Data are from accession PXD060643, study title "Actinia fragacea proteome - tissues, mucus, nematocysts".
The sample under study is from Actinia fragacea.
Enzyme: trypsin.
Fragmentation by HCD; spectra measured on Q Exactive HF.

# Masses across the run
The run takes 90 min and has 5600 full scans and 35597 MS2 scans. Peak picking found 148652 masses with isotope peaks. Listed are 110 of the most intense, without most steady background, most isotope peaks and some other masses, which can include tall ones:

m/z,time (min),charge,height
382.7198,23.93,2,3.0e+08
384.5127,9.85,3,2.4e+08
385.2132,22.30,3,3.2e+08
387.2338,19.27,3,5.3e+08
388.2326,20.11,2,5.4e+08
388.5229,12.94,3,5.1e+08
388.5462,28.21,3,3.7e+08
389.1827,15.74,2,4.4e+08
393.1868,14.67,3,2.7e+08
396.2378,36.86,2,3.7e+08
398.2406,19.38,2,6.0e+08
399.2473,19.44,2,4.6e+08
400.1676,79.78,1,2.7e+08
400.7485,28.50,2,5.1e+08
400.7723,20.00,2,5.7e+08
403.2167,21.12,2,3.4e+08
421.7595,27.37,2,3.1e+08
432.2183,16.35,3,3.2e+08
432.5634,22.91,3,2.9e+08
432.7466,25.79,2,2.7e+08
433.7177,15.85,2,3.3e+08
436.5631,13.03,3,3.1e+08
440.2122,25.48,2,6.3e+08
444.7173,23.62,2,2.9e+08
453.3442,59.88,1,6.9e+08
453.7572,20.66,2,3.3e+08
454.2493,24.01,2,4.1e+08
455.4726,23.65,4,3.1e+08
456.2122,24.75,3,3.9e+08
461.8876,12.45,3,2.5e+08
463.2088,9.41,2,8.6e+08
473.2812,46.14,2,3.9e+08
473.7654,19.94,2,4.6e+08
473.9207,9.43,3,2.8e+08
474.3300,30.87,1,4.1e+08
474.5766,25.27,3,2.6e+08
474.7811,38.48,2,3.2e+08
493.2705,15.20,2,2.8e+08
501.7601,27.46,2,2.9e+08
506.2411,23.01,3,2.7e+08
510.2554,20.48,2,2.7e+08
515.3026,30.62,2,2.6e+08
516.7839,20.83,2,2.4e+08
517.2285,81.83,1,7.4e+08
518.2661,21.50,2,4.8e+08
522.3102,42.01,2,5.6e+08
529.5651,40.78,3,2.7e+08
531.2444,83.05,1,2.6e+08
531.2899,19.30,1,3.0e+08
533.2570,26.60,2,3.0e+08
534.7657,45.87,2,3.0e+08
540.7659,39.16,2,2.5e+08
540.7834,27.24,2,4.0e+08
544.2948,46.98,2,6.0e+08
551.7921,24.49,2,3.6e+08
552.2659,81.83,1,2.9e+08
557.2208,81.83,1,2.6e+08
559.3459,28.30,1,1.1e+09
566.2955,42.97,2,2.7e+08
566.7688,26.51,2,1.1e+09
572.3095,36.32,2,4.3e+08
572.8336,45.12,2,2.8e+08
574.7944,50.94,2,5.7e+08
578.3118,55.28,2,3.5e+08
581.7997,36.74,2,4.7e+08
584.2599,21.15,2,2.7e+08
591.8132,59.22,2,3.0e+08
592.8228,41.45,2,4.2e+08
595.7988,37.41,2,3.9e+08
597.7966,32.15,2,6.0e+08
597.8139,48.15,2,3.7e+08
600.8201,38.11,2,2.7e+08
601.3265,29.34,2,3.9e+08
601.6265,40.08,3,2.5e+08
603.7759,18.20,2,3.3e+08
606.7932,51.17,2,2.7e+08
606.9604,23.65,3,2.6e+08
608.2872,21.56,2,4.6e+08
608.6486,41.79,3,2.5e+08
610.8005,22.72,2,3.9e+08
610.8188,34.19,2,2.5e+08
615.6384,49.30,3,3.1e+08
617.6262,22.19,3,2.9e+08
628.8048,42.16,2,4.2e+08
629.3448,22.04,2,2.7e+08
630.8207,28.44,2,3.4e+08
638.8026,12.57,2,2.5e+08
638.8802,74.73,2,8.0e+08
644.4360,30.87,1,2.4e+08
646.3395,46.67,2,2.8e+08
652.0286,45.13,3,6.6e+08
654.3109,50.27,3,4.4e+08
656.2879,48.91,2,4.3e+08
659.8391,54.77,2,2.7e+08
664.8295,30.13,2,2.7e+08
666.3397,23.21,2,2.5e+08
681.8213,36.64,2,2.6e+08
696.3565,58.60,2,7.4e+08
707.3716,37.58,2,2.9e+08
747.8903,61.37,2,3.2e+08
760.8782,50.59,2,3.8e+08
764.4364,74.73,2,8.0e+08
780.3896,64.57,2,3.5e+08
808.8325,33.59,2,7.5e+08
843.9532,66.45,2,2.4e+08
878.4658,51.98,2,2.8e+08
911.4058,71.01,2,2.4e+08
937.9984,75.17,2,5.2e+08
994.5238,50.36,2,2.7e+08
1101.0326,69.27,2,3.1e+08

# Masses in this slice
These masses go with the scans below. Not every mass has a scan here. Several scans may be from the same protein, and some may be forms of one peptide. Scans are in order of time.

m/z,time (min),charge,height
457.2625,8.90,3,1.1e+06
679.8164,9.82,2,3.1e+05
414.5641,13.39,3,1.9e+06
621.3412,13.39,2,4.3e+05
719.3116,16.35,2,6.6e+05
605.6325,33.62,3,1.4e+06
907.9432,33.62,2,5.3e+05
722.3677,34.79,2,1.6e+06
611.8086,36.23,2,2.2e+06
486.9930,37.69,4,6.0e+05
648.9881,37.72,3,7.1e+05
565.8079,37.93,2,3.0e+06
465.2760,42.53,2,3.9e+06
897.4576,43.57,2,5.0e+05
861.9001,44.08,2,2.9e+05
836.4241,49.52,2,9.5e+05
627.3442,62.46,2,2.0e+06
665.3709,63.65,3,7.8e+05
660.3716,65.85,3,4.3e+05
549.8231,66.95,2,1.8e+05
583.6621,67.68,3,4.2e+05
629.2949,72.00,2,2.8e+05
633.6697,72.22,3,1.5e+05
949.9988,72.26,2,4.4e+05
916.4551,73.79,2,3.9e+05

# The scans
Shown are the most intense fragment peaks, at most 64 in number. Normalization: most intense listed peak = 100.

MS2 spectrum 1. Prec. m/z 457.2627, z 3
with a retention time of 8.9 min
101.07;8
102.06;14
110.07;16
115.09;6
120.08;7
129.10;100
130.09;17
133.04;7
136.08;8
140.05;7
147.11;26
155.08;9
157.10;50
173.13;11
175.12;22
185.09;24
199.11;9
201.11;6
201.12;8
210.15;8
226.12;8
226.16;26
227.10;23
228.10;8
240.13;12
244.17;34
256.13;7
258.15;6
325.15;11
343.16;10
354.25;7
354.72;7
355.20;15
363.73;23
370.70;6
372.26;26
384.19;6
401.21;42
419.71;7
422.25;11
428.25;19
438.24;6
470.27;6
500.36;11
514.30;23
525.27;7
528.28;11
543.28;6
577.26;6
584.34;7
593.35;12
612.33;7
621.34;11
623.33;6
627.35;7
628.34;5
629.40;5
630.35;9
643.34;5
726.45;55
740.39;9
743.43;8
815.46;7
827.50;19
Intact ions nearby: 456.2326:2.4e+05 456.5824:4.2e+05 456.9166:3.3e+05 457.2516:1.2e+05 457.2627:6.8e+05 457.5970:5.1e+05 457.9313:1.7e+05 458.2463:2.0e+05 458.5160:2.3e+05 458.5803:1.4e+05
Peak assignments: 147.11 = y1 | 372.26 = y3 | 500.36 = y4 | 629.40 = y5 | 726.45 = y6 | 363.73 = y6^2+ | 827.50 = y7 | 593.35 = y11^2+ | 428.25 = y12^3+ | 185.09 = b2 | 343.16 = b4 | 543.28 = b6 | 129.10 = y1-H2O | 130.09 = y1-NH3 | 354.25 = y3-H2O | 354.72 = y6-H2O^2+ | 584.34 = y11-H2O^2+ | 325.15 = b4-H2O | 525.27 = b6-H2O | 157.10 = a2 | 256.13 = int(PGT) | 355.20 = int(PEK) | 102.06 = immonium E
Matches:
1) SPGTSITPEKPKK - 0.98

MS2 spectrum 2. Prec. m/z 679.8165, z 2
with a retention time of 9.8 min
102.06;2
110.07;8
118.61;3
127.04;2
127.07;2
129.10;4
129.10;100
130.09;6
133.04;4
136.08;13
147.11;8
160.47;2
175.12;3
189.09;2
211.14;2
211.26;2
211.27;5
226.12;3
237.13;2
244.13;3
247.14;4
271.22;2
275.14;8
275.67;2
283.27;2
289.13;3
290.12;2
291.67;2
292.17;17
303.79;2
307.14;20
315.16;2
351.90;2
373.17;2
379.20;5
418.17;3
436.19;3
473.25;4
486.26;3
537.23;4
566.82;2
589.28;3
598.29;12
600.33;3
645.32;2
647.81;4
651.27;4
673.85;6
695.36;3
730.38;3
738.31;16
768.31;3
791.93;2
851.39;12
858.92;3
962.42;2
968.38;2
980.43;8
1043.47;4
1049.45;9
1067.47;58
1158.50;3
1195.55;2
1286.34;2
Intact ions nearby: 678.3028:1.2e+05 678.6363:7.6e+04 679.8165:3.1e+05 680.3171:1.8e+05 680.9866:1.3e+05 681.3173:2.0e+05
Peak assignments: 147.11 = y1 | 307.14 = y2 | 436.19 = y3 | 537.23 = y4 | 651.27 = y5 | 738.31 = y6 | 851.39 = y7 | 980.43 = y8 | 1067.47 = y9 | 1195.55 = y10 | 598.29 = y10^2+ | 292.17 = b2 | 379.20 = b3 | 129.10 = y1-H2O | 130.09 = y1-NH3 | 289.13 = y2-H2O | 290.12 = y2-NH3 | 418.17 = y3-H2O | 962.42 = y8-H2O | 1049.45 = y9-H2O | 589.28 = y10-H2O^2+ | 275.14 = b2-NH3 | 315.16 = int(LSN) | 102.06 = immonium E | 133.04 = immonium C(cam) | 136.08 = immonium Y
Matches:
1) YKSELSNTEC(+57.02)K - 0.99

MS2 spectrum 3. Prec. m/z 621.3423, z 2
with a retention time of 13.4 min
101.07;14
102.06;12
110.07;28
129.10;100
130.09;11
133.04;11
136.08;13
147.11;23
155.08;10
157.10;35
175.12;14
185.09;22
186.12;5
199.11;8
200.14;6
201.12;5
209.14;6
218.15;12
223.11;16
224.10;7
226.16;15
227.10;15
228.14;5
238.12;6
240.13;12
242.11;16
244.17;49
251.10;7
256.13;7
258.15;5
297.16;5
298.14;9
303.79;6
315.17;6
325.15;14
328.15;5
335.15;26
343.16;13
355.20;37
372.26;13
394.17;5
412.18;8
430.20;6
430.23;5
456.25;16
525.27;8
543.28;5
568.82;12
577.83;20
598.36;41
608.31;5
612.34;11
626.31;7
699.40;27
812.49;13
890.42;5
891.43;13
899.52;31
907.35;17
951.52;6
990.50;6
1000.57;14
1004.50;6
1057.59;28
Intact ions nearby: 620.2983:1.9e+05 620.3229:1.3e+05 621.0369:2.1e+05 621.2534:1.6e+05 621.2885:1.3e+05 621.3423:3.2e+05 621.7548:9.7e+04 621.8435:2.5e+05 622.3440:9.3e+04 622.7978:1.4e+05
Compared with scan 1, the neutral mass is about 128.10 Da lighter. Shared peaks include that scan's b2, b4, b6 and y1. Moved by the same mass: scan 1's y3 to 244.17 (y2 here), y4 to 372.26 (y3 here), y6 to 598.36 (y5 here), y7 to 699.40 (y6 here).
Peak assignments: 147.11 = y1 | 244.17 = y2 | 372.26 = y3 | 598.36 = y5 | 699.40 = y6 | 812.49 = y7 | 899.52 = y8 | 1000.57 = y9 | 1057.59 = y10 | 577.83 = y11^2+ | 185.09 = b2 | 242.11 = b3 | 343.16 = b4 | 430.20 = b5 | 543.28 = b6 | 129.10 = y1-H2O | 130.09 = y1-NH3 | 226.16 = y2-H2O | 568.82 = y11-H2O^2+ | 224.10 = b3-H2O | 325.15 = b4-H2O | 412.18 = b5-H2O | 525.27 = b6-H2O | 626.31 = b7-H2O | 157.10 = a2 | 315.17 = a4 | 612.34 = precursor-H2O^2+ | 155.08 = int(PG) | 199.11 = int(TP) | 201.12 = int(SI) | 227.10 = int(PE) | 238.12 = int(PGT-H2O) | 240.13 = int(EK-H2O) | 256.13 = int(PGT) | 258.15 = int(EK) | 328.15 = int(TPE) | 355.20 = int(PEK) | 456.25 = int(TPEK) | 102.06 = immonium E
Matches:
1) SPGTSITPEKPK - 0.99

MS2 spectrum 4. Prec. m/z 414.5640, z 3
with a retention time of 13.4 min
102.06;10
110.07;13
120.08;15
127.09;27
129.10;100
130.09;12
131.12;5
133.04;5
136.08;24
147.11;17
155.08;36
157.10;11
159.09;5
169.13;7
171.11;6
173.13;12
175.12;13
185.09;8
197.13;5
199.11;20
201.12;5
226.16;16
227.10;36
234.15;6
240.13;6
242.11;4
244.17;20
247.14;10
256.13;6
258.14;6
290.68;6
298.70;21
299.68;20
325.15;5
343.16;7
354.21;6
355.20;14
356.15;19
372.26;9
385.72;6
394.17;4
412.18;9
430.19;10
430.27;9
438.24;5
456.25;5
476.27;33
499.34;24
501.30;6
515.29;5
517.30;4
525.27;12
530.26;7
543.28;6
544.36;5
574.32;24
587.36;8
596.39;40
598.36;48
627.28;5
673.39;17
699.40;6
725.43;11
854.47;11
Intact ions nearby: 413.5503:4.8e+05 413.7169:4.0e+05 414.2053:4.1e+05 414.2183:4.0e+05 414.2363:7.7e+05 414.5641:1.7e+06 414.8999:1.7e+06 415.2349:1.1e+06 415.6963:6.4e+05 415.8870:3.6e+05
The same neutral mass as scan 3, in a different charge state and at about the same time. Recurring here: scan 3's b4, b5, b6, y1, y2, y3, y5 and y6.
Peak assignments: 147.11 = y1 | 244.17 = y2 | 372.26 = y3 | 501.30 = y4 | 598.36 = y5 | 299.68 = y5^2+ | 699.40 = y6 | 185.09 = b2 | 242.11 = b3 | 343.16 = b4 | 430.19 = b5 | 543.28 = b6 | 129.10 = y1-H2O | 130.09 = y1-NH3 | 226.16 = y2-H2O | 290.68 = y5-H2O^2+ | 325.15 = b4-H2O | 412.18 = b5-H2O | 525.27 = b6-H2O | 157.10 = a2 | 515.29 = a6 | 256.13 = int(PGT) | 355.20 = int(PEK) | 456.25 = int(TPEK) | 102.06 = immonium E
Matches:
1) SPGTSITPEKPK - 0.99

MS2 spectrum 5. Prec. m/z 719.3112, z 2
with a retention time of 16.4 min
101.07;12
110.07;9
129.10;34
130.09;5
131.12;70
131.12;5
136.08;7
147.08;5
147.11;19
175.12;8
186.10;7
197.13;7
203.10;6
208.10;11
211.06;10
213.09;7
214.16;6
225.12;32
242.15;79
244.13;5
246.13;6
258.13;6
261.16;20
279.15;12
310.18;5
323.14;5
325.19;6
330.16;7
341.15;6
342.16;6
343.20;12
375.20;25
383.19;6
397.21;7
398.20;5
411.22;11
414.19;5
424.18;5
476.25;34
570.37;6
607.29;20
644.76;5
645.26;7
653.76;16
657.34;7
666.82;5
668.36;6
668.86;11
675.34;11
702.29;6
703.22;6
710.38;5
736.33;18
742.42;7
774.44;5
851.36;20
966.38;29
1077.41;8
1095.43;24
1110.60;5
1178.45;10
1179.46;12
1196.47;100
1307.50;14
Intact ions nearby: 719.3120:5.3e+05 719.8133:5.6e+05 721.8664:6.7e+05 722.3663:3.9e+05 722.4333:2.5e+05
Peak assignments: 147.11 = y1 | 261.16 = y2 | 375.20 = y3 | 476.25 = y4 | 607.29 = y5 | 736.33 = y6 | 851.36 = y7 | 966.38 = y8 | 1095.43 = y9 | 1196.47 = y10 | 242.15 = b2 | 343.20 = b3 | 702.29 = b6 | 129.10 = y1-H2O | 130.09 = y1-NH3 | 244.13 = y2-NH3 | 1077.41 = y9-H2O | 1179.46 = y10-NH3 | 1307.50 = y11-NH3 | 653.76 = y11-H2O^2+ | 225.12 = b2-NH3 | 325.19 = b3-H2O | 214.16 = a2 | 101.07 = immonium Q
Matches:
1) LQTEDDEMTNNK - 0.99

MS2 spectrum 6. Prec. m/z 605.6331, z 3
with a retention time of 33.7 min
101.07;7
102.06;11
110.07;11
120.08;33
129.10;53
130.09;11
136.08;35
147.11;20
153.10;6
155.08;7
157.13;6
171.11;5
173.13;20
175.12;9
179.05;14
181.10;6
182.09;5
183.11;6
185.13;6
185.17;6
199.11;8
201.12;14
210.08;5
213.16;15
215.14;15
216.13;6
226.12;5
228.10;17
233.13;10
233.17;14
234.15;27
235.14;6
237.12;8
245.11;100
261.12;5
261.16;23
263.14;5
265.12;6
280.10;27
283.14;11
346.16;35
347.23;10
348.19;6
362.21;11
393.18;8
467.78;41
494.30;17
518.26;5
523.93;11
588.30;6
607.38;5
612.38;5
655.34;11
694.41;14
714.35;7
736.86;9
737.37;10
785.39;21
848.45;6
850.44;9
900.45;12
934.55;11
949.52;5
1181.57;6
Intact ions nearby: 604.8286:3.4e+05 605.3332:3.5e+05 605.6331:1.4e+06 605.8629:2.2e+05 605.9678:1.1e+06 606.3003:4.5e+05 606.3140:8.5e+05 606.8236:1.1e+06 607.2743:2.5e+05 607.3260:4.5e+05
Peak assignments: 147.11 = y1 | 234.15 = y2 | 347.23 = y3 | 494.30 = y4 | 607.38 = y5 | 694.41 = y6 | 1181.57 = y10 | 655.34 = y11^2+ | 736.86 = y12^2+ | 785.39 = y13^2+ | 523.93 = y13^3+ | 129.10 = y1-H2O | 130.09 = y1-NH3 | 216.13 = y2-H2O | 228.10 = b3-H2O | 348.19 = int(SIF) | 518.26 = int(PYKE) | 102.06 = immonium E | 120.08 = immonium F | 136.08 = immonium Y | 737.37 = y12^2+ iso1
Matches:
1) GSTPYKENDESIFISK - 0.99

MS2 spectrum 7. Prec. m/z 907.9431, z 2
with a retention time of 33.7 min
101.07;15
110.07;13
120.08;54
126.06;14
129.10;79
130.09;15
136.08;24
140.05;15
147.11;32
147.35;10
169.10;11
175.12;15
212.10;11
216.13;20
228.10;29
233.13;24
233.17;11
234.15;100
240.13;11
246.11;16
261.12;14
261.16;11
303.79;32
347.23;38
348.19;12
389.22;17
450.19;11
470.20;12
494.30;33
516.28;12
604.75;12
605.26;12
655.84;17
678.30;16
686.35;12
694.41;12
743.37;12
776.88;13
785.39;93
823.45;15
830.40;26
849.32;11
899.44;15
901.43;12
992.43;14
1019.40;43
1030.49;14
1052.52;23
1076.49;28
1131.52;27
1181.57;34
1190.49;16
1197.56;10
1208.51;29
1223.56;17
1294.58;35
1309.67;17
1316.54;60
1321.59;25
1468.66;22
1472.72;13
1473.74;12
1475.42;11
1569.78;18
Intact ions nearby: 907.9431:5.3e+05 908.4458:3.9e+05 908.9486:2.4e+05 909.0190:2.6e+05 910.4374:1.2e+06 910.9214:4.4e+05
Same neutral mass as scan 6, in a different charge state and at about the same time. Recurring here: that scan's y1, y2, y3, y4, y6, y10 and y13^2+.
Peak assignments: 147.11 = y1 | 234.15 = y2 | 347.23 = y3 | 494.30 = y4 | 694.41 = y6 | 823.45 = y7 | 1052.52 = y9 | 1181.57 = y10 | 1309.67 = y11 | 1472.72 = y12 | 1569.78 = y13 | 785.39 = y13^2+ | 246.11 = b3 | 992.43 = b9 | 1208.51 = b11 | 604.75 = b11^2+ | 1321.59 = b12 | 1468.66 = b13 | 129.10 = y1-H2O | 130.09 = y1-NH3 | 216.13 = y2-H2O | 776.88 = y13-NH3^2+ | 228.10 = b3-H2O | 1190.49 = b11-H2O | 899.44 = precursor-NH3^2+ | 233.13 = int(PY-CO) | 233.17 = int(IF-CO) | 261.12 = int(PY) | 261.16 = int(IF) | 348.19 = int(SIF) | 389.22 = int(PYK) | 120.08 = immonium F | 136.08 = immonium Y | 605.26 = b11^2+ iso1
Matches:
1) GSTPYKENDESIFISK - 0.99

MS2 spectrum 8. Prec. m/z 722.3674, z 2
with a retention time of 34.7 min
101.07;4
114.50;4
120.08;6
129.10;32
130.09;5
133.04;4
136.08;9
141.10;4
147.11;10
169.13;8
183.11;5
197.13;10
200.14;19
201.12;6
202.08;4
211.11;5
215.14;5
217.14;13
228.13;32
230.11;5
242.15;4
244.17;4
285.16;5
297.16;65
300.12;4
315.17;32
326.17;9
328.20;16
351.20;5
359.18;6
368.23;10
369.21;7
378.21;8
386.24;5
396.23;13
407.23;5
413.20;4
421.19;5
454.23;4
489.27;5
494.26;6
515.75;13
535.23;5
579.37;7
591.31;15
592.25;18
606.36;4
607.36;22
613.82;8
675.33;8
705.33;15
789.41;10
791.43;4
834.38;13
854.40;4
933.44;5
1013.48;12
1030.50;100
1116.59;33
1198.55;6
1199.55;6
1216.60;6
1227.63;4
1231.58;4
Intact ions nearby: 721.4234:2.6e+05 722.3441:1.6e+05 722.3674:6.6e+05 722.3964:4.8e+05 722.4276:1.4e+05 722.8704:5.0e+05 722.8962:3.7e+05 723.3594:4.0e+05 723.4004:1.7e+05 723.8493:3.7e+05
Peak assignments: 147.11 = y1 | 421.19 = y3 | 535.23 = y4 | 592.25 = y5 | 705.33 = y6 | 834.38 = y7 | 933.44 = y8 | 1030.50 = y9 | 515.75 = y9^2+ | 1216.60 = y11 | 228.13 = b2 | 315.17 = b3 | 129.10 = y1-H2O | 130.09 = y1-NH3 | 1013.48 = y9-NH3 | 211.11 = b2-NH3 | 297.16 = b3-H2O | 396.23 = b4-H2O | 494.26 = b5-NH3 | 200.14 = a2 | 169.13 = int(VP-CO) | 197.13 = int(VP) | 202.08 = int(NS) | 285.16 = int(IGN) | 326.17 = int(PVE) | 133.04 = immonium C(cam)
Matches:
1) LNSVPVEIGNC(+57.02)NK - 0.99
Apparently also in the isolation window: AKQPLDSLPSPYK/2 at m/z 722.40, with 328.20 = b3 | 407.23 = y3 | 591.31 = y5 | 791.43 = y7 | 1116.59 = y10

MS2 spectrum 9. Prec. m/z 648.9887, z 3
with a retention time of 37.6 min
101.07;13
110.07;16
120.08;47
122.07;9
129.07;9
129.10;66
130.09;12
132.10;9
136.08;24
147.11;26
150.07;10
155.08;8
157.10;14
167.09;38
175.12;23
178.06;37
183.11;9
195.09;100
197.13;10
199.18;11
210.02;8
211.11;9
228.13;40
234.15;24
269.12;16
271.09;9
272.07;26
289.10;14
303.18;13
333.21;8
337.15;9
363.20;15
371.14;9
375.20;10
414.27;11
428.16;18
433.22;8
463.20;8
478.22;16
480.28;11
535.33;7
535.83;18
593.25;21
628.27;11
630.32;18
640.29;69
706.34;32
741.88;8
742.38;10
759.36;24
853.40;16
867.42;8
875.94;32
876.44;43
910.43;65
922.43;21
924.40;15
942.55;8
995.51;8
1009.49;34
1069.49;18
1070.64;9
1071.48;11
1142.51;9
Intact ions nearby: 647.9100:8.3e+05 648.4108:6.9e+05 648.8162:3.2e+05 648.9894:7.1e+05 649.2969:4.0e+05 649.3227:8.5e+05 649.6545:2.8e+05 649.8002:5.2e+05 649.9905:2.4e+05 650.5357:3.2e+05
Peak assignments: 147.11 = y1 | 234.15 = y2 | 333.21 = y3 | 480.28 = y4 | 995.51 = y9 | 741.88 = y13^2+ | 875.94 = y16^2+ | 195.09 = b2 | 463.20 = b5 | 129.10 = y1-H2O | 130.09 = y1-NH3 | 867.42 = y16-NH3^2+ | 167.09 = a2 | 269.12 = int(PGN) | 628.27 = int(PGNPFD) | 110.07 = immonium H | 120.08 = immonium F | 742.38 = y13^2+ iso1 | 876.44 = y16^2+ iso1
Matches:
1) GHPGNPFDKTDEGIFVSK - 0.90

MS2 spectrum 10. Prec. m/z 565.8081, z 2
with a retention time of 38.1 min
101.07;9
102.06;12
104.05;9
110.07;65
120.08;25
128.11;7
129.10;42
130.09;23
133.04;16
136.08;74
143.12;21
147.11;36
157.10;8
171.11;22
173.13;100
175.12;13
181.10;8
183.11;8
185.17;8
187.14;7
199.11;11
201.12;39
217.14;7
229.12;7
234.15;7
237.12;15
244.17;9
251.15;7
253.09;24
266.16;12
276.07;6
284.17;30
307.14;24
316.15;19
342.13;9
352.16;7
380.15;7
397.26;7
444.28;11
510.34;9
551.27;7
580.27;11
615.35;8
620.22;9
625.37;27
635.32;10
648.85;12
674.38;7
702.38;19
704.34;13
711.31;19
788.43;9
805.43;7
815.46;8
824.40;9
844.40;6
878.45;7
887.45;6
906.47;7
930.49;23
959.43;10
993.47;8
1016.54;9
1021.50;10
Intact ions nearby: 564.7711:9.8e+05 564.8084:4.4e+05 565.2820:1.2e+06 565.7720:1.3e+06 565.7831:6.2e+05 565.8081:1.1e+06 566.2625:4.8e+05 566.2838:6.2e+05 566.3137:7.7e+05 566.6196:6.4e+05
Peak assignments: 147.11 = y1 | 234.15 = y2 | 444.28 = y4 | 615.35 = y6 | 702.38 = y7 | 815.46 = y8 | 930.49 = y9 | 201.12 = b2 | 316.15 = b3 | 129.10 = y1-H2O | 130.09 = y1-NH3 | 183.11 = b2-H2O | 173.13 = a2
Matches:
1) SLDLSGNPISK - 0.98

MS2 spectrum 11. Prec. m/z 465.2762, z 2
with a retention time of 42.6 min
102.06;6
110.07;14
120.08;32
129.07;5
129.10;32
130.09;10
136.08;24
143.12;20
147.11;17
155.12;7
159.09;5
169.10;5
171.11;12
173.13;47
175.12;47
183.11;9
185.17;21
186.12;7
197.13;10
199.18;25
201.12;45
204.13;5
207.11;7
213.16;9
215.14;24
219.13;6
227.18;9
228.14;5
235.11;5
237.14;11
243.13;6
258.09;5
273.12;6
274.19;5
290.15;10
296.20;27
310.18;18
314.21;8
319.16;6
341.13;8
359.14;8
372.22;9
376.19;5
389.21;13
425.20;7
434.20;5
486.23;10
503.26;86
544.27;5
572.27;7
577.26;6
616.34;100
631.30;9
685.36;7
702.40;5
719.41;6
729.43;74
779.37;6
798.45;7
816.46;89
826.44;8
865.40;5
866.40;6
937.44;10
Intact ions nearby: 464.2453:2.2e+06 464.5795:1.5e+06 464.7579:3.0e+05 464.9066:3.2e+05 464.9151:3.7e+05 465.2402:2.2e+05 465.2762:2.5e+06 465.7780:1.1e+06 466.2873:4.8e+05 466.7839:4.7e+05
Peak assignments: 175.12 = y1 | 290.15 = y2 | 389.21 = y3 | 503.26 = y4 | 616.34 = y5 | 729.43 = y6 | 816.46 = y7 | 201.12 = b2 | 314.21 = b3 | 273.12 = y2-NH3 | 486.23 = y4-NH3 | 798.45 = y7-H2O | 183.11 = b2-H2O | 296.20 = b3-H2O | 173.13 = a2 | 199.18 = int(LL-CO) | 227.18 = int(LL) | 228.14 = int(LN)
Matches:
1) LSLLNVDR - 0.99

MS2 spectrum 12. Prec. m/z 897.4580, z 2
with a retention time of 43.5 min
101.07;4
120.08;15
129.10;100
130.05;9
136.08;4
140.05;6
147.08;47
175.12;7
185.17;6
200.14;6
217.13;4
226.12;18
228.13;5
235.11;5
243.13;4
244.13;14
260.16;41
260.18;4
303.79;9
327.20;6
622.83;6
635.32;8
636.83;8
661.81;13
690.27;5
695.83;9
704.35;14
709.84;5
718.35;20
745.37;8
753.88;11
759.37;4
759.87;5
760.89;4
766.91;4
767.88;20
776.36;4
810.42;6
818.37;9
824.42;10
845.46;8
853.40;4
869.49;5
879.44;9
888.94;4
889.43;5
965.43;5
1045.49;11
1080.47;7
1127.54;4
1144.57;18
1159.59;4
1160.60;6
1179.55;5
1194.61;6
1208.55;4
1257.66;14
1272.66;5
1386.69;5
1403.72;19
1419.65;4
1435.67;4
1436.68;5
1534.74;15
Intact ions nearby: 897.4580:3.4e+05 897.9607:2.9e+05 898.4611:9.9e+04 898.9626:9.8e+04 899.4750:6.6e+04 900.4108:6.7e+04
Peak assignments: no ion series assigned
Matches: unidentified

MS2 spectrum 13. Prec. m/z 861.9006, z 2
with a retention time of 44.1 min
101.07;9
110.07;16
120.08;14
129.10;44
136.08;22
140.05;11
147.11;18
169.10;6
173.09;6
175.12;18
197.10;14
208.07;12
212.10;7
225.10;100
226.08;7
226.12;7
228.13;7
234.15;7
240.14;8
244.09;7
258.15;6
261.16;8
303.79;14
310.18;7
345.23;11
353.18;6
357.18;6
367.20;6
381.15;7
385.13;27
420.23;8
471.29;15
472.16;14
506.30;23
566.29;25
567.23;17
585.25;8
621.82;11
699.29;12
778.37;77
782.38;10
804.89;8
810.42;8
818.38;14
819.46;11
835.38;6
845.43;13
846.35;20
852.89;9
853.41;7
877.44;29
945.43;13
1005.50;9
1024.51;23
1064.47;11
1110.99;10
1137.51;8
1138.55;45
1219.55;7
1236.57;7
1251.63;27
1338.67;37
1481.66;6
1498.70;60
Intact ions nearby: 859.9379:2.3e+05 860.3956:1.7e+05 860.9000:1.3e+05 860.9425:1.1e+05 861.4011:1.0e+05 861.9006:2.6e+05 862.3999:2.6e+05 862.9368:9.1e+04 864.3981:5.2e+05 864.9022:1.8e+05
Peak assignments: 175.12 = y1 | 566.29 = y4 | 778.37 = y6 | 877.44 = y7 | 1024.51 = y8 | 1138.55 = y9 | 1251.63 = y10 | 1338.67 = y11 | 1498.70 = y12 | 225.10 = b2 | 385.13 = b3 | 472.16 = b4 | 585.25 = b5 | 699.29 = b6 | 846.35 = b7 | 945.43 = b8 | 420.23 = y3-NH3 | 1481.66 = y12-NH3 | 567.23 = b5-H2O | 197.10 = a2 | 852.89 = precursor-H2O^2+ | 228.13 = int(LN) | 110.07 = immonium H | 120.08 = immonium F | 136.08 = immonium Y
Matches:
1) SHC(+57.02)SLNFVPDEVYR - 0.99

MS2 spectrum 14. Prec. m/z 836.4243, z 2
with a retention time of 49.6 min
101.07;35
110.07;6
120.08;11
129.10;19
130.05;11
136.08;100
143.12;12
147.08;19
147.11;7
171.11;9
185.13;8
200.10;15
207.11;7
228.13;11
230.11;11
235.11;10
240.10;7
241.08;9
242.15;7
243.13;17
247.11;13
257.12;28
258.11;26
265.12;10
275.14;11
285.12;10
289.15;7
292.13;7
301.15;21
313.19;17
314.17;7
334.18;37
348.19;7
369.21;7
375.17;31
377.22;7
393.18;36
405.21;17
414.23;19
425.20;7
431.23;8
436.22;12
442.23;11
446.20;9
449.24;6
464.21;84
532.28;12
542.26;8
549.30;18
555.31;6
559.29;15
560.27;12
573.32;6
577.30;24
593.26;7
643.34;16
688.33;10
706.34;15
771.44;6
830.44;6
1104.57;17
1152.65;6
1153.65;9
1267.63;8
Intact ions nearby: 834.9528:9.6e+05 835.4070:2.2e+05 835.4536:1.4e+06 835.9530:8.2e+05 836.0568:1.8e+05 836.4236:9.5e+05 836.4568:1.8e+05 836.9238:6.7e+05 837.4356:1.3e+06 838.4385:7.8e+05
Peak assignments: no ion series assigned
Matches: no peptide assigned

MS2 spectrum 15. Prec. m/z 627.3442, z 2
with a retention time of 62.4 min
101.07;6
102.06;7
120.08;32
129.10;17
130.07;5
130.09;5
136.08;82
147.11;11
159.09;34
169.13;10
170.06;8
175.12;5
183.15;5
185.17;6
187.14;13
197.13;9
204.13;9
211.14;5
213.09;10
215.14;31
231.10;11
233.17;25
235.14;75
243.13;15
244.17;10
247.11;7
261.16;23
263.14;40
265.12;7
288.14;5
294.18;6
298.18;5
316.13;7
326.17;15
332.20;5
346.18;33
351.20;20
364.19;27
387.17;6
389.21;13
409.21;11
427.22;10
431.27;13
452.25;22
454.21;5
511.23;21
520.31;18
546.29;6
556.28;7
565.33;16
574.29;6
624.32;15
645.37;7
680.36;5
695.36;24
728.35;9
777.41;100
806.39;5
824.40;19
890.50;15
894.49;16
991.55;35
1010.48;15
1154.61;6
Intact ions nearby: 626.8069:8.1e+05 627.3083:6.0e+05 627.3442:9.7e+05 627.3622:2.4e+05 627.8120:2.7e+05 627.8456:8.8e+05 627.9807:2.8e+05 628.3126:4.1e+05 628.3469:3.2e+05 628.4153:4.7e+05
Peak assignments: 147.11 = y1 | 204.13 = y2 | 351.20 = y3 | 452.25 = y4 | 680.36 = y6 | 777.41 = y7 | 389.21 = y7^2+ | 890.50 = y8 | 991.55 = y9 | 1154.61 = y10 | 263.14 = b2 | 364.19 = b3 | 129.10 = y1-H2O | 130.09 = y1-NH3 | 346.18 = b3-H2O | 235.14 = a2 | 183.15 = int(LP-CO) | 187.14 = int(TL-CO) | 197.13 = int(TL-H2O) | 211.14 = int(LP) | 215.14 = int(TL) | 247.11 = int(YT-H2O) | 265.12 = int(YT) | 326.17 = int(PEV) | 427.22 = int(PEVT) | 574.29 = int(PEVTF) | 102.06 = immonium E | 120.08 = immonium F | 136.08 = immonium Y
Matches:
1) VYTLPEVTFGK - 0.99

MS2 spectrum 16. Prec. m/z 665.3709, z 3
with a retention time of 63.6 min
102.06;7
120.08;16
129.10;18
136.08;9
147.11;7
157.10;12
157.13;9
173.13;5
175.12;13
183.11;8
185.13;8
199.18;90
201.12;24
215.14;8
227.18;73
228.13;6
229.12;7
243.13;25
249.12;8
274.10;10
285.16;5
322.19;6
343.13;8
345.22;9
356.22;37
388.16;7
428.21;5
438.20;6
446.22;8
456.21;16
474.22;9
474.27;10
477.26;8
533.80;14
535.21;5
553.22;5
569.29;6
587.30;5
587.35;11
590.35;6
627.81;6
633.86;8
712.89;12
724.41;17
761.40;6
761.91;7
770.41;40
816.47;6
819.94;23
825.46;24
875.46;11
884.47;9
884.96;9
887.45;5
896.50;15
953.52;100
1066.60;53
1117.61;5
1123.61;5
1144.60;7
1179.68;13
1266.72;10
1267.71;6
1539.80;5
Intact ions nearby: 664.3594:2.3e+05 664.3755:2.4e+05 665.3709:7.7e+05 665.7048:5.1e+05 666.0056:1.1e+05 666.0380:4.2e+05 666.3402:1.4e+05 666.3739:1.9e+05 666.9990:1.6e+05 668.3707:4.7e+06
Peak assignments: 175.12 = y1 | 345.22 = y3 | 474.27 = y4 | 587.35 = y5 | 724.41 = y6 | 825.46 = y7 | 896.50 = y8 | 953.52 = y9 | 477.26 = y9^2+ | 1066.60 = y10 | 533.80 = y10^2+ | 1179.68 = y11 | 590.35 = y11^2+ | 1266.72 = y12 | 633.86 = y12^2+ | 712.89 = y14^2+ | 1539.80 = y15 | 770.41 = y15^2+ | 819.94 = y16^2+ | 884.47 = y17^2+ | 227.18 = b2 | 356.22 = b3 | 761.40 = y15-H2O^2+ | 875.46 = y17-H2O^2+ | 199.18 = a2 | 173.13 = int(SL-CO) | 183.11 = int(SL-H2O) | 201.12 = int(SL) | 215.14 = int(LE-CO) | 229.12 = int(EV) | 243.13 = int(LE) | 274.10 = int(N(+0.98)GT) | 102.06 = immonium E | 761.91 = y15-H2O^2+ iso1
Matches:
1) ILEVN(+0.98)GTSLLGATHLEAVR - 0.99

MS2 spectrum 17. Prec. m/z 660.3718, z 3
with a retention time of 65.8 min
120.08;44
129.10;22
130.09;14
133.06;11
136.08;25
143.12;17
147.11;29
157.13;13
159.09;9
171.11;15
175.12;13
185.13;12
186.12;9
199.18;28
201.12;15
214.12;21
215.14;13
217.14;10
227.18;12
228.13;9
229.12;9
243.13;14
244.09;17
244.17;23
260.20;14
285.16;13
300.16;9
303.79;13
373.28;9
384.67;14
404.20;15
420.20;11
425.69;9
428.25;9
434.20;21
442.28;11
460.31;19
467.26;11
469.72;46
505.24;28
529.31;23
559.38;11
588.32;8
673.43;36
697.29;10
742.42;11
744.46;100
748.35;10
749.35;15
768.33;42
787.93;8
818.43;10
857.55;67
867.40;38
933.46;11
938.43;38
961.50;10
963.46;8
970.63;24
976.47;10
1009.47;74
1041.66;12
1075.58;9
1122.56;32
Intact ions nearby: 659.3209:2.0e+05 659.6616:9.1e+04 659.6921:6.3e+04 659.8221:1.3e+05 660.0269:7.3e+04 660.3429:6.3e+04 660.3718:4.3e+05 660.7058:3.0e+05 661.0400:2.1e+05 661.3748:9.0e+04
Peak assignments: 147.11 = y1 | 260.20 = y2 | 373.28 = y3 | 460.31 = y4 | 559.38 = y5 | 673.43 = y6 | 744.46 = y7 | 857.55 = y8 | 970.63 = y9 | 1041.66 = y10 | 697.29 = b6 | 768.33 = b7 | 384.67 = b7^2+ | 867.40 = b8 | 434.20 = b8^2+ | 938.43 = b9 | 469.72 = b9^2+ | 1009.47 = b10 | 505.24 = b10^2+ | 1122.56 = b11 | 129.10 = y1-H2O | 130.09 = y1-NH3 | 425.69 = b8-NH3^2+ | 143.12 = int(AV-CO) | 157.13 = int(AL-CO) | 171.11 = int(AV) | 185.13 = int(AL) | 186.12 = int(NV-CO) | 199.18 = int(LI-CO) | 201.12 = int(SL) | 214.12 = int(NV) | 227.18 = int(LI) | 285.16 = int(ANV) | 300.16 = int(EAV)
Matches:
1) NSTHQEAVAALIANVSLIK - 0.99

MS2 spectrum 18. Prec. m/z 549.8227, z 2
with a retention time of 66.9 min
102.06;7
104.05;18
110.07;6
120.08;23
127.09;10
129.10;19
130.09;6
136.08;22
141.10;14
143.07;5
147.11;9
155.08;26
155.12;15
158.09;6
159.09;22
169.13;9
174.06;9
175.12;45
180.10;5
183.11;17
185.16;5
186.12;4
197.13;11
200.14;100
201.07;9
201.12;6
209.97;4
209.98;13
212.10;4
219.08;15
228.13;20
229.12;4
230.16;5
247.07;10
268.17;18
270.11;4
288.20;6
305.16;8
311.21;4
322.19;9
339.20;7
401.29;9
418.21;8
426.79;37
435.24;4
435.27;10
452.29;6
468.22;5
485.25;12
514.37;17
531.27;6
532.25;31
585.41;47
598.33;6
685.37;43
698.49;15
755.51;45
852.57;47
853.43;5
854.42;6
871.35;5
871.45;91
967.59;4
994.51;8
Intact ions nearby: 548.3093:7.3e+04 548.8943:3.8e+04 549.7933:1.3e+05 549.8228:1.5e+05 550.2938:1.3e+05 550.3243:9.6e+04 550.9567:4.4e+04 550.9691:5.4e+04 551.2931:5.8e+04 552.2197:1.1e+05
Peak assignments: 175.12 = y1 | 288.20 = y2 | 401.29 = y3 | 514.37 = y4 | 585.41 = y5 | 698.49 = y6 | 755.51 = y7 | 852.57 = y8 | 426.79 = y8^2+ | 967.59 = y9 | 247.07 = b2 | 158.09 = y1-NH3 | 219.08 = a2 | 268.17 = int(PGL) | 270.11 = int(DPG) | 339.20 = int(PGLA) | 452.29 = int(PGLAI) | 104.05 = immonium M
Matches:
1) MDPGLAILLR - 0.99

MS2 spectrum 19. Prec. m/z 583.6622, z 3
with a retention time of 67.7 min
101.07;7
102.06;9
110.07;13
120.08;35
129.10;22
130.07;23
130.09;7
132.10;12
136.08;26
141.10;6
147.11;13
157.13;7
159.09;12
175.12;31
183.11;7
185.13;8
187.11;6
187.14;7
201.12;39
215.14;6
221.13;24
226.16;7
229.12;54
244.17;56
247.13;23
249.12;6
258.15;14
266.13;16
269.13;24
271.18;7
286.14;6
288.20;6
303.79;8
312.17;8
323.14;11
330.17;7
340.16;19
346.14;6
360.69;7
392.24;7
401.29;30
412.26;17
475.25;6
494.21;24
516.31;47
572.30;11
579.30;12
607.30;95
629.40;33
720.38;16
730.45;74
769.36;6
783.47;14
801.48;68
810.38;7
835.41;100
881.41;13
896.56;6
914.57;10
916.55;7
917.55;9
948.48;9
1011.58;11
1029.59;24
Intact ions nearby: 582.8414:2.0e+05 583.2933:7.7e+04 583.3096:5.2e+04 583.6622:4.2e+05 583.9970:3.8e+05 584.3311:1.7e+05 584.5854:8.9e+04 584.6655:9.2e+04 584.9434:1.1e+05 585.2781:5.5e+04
Peak assignments: 175.12 = y1 | 288.20 = y2 | 401.29 = y3 | 516.31 = y4 | 629.40 = y5 | 730.45 = y6 | 801.48 = y7 | 914.57 = y8 | 1029.59 = y9 | 266.13 = b2 | 494.21 = b6 | 607.30 = b7 | 720.38 = b8 | 360.69 = b8^2+ | 835.41 = b9 | 948.48 = b10 | 271.18 = y2-NH3 | 783.47 = y7-H2O | 392.24 = y7-H2O^2+ | 896.56 = y8-H2O | 1011.58 = y9-H2O | 579.30 = a7 | 157.13 = int(LA-CO) | 185.13 = int(LA) | 187.14 = int(TI-CO) | 201.12 = int(ID-CO) | 215.14 = int(TI) | 229.12 = int(ID) | 330.17 = int(TID) | 101.07 = immonium Q | 110.07 = immonium H
Matches:
1) HQGGGGLIDLATIDIIR - 0.99

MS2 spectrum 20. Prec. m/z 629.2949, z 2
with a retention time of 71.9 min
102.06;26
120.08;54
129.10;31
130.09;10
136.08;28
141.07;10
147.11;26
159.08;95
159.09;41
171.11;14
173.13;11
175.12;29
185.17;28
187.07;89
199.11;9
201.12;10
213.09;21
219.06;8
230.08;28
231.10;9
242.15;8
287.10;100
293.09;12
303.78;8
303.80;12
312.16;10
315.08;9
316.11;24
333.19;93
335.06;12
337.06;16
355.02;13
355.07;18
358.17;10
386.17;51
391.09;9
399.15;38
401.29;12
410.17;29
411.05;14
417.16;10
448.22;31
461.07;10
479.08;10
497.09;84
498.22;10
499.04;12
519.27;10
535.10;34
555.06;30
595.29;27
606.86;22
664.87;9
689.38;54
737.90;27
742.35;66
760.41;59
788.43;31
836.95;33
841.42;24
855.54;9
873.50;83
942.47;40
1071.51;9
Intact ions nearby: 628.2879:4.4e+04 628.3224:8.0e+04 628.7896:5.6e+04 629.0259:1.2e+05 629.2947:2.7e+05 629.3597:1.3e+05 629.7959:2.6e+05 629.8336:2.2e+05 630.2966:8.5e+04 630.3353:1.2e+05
Peak assignments: 147.11 = y1 | 333.19 = y2 | 448.22 = y3 | 595.29 = y4 | 742.35 = y5 | 841.42 = y6 | 942.47 = y7 | 1071.51 = y8 | 187.07 = b2 | 316.11 = b3 | 417.16 = b4 | 129.10 = y1-H2O | 130.09 = y1-NH3 | 399.15 = b4-H2O | 498.22 = b5-H2O | 159.08 = a2 | 410.17 = int(FFD) | 102.06 = immonium E | 120.08 = immonium F | 159.09 = immonium W
Matches:
1) DAETVFFDWK - 0.99

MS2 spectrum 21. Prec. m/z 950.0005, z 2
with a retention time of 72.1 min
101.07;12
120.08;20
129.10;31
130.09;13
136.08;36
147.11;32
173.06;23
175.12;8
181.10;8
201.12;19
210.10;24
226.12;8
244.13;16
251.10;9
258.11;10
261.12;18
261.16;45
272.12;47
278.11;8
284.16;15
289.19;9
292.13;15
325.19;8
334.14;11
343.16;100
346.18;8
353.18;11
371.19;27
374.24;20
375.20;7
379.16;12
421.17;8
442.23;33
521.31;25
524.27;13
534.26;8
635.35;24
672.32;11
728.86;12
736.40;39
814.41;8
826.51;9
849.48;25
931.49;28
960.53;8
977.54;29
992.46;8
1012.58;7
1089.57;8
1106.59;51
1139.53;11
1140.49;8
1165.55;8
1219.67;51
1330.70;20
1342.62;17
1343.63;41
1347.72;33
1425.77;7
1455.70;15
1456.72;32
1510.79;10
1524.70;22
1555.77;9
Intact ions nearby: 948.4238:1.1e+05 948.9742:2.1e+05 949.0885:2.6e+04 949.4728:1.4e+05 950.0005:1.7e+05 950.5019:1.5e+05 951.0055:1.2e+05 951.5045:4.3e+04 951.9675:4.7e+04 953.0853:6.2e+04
Peak assignments: 147.11 = y1 | 261.16 = y2 | 374.24 = y3 | 521.31 = y4 | 635.35 = y5 | 736.40 = y6 | 849.48 = y7 | 977.54 = y8 | 1106.59 = y9 | 1219.67 = y10 | 1347.72 = y11 | 1510.79 = y12 | 201.12 = b2 | 129.10 = y1-H2O | 130.09 = y1-NH3 | 244.13 = y2-NH3 | 1330.70 = y11-NH3 | 284.16 = b3-H2O | 371.19 = b4-H2O | 534.26 = b5-H2O | 251.10 = int(SY) | 258.11 = int(EQ) | 292.13 = int(YQ) | 375.20 = int(NFI) | 379.16 = int(SYQ) | 101.07 = immonium Q | 120.08 = immonium F | 136.08 = immonium Y
Matches:
1) LSTSYQLEQLTNFINK - 0.99

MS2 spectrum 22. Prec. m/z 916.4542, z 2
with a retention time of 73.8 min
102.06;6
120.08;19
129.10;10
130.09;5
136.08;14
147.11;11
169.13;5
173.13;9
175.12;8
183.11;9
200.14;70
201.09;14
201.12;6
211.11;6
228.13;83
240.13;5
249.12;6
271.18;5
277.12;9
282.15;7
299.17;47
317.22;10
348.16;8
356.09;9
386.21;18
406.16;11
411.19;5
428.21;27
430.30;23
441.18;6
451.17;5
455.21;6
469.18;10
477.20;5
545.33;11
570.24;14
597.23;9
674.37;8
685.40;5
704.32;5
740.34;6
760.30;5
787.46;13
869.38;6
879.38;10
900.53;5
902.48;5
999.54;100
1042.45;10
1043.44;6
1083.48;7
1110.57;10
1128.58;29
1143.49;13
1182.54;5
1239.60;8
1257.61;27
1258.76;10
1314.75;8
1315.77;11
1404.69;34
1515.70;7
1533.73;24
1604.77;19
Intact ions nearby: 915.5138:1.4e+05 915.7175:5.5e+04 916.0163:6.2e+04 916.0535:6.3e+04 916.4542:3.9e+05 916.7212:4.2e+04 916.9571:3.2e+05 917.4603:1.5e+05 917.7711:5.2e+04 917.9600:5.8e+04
Peak assignments: 147.11 = y1 | 317.22 = y3 | 430.30 = y4 | 545.33 = y5 | 674.37 = y6 | 787.46 = y7 | 902.48 = y8 | 999.54 = y9 | 1128.58 = y10 | 1257.61 = y11 | 1404.69 = y12 | 1533.73 = y13 | 1604.77 = y14 | 228.13 = b2 | 299.17 = b3 | 428.21 = b4 | 704.32 = b6 | 129.10 = y1-H2O | 130.09 = y1-NH3 | 1110.57 = y10-H2O | 1239.60 = y11-H2O | 211.11 = b2-NH3 | 282.15 = b3-NH3 | 411.19 = b4-NH3 | 200.14 = a2 | 271.18 = a3 | 201.09 = int(AE) | 249.12 = int(EF-CO) | 277.12 = int(EF) | 348.16 = int(AEF) | 406.16 = int(EFE) | 455.21 = int(EPDL) | 477.20 = int(AEFE) | 570.24 = int(PDLED) | 102.06 = immonium E | 120.08 = immonium F
Matches:
1) NLAEFEEPDLEDLGIK - 0.99

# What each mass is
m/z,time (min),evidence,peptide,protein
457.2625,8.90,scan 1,SPGTSITPEKPKK,Protein scribble homolog (A0A6P8HJ82)
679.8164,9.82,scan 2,YKSELSNTEC(+57.02)K,receptor protein-tyrosine kinase (A0A6P8HVI3)
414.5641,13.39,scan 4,SPGTSITPEKPK,Protein scribble homolog (A0A6P8HJ82)
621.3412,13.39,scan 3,SPGTSITPEKPK,Protein scribble homolog (A0A6P8HJ82)
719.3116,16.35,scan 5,LQTEDDEMTNNK,Protein scribble homolog (A0A6P8HJ82)
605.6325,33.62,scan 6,GSTPYKENDESIFISK,Protein scribble homolog (A0A6P8HJ82)
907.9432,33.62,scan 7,GSTPYKENDESIFISK,Protein scribble homolog (A0A6P8HJ82)
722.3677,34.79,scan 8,LNSVPVEIGNC(+57.02)NK,Protein scribble homolog (A0A6P8HJ82)
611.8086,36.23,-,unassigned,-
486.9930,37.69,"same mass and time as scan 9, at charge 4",GHPGNPFDKTDEGIFVSK,Protein scribble homolog (A0A6P8HJ82)
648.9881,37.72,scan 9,GHPGNPFDKTDEGIFVSK,Protein scribble homolog (A0A6P8HJ82)
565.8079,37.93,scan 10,SLDLSGNPISK,Protein scribble homolog (A0A6P8HJ82)
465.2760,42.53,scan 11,LSLLNVDR,Protein scribble homolog (A0A6P8HJ82)
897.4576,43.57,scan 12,unassigned,-
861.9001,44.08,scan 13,SHC(+57.02)SLNFVPDEVYR,Protein scribble homolog (A0A6P8HJ82)
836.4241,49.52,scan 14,unassigned,-
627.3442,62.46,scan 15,VYTLPEVTFGK,Alpha-dioxygenase 2-like (A0A6P8ISX8)
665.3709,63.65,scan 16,ILEVN(+0.98)GTSLLGATHLEAVR,Protein scribble homolog (A0A6P8HJ82)
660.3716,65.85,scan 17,NSTHQEAVAALIANVSLIK,Protein scribble homolog (A0A6P8HJ82)
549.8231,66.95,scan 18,MDPGLAILLR,Alpha-dioxygenase 2-like (A0A6P8ISX8)
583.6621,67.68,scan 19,HQGGGGLIDLATIDIIR,Alpha-dioxygenase 2-like (A0A6P8ISX8)
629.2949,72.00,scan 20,DAETVFFDWK,Alpha-dioxygenase 2-like (A0A6P8ISX8)
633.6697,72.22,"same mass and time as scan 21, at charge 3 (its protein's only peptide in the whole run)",LSTSYQLEQLTNFINK,glutamyl aminopeptidase (A0A6P8I8R5) (rests on one peptide)
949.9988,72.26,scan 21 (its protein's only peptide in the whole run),LSTSYQLEQLTNFINK,glutamyl aminopeptidase (A0A6P8I8R5) (rests on one peptide)
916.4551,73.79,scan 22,NLAEFEEPDLEDLGIK,receptor protein-tyrosine kinase (A0A6P8HVI3)

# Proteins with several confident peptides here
- Scans 1, 3, 4, 5, 6, 7, 8, 9, 10, 11, 13, 16 and 17: 11 peptides of Protein scribble homolog (LOC116293185, A0A6P8HJ82, Actinia tenebrosa). These scans cover residues 20-33, 109-119, 314-321, 324-336, 398-409, 696-711, 776-788, 1053-1071, 1106-1123 and 1142-1160 of its 1408 residues.
- Scans 2 and 22: 2 peptides of receptor protein-tyrosine kinase (LOC116296531, A0A6P8HVI3, Actinia tenebrosa). These scans cover residues 274-284 and 838-853 of its 880 residues.
- Scans 15, 18, 19 and 20: 4 peptides of Alpha-dioxygenase 2-like (LOC116304421, A0A6P8ISX8, Actinia tenebrosa). These scans cover residues 1-10, 499-509, 551-567 and 696-705 of its 708 residues.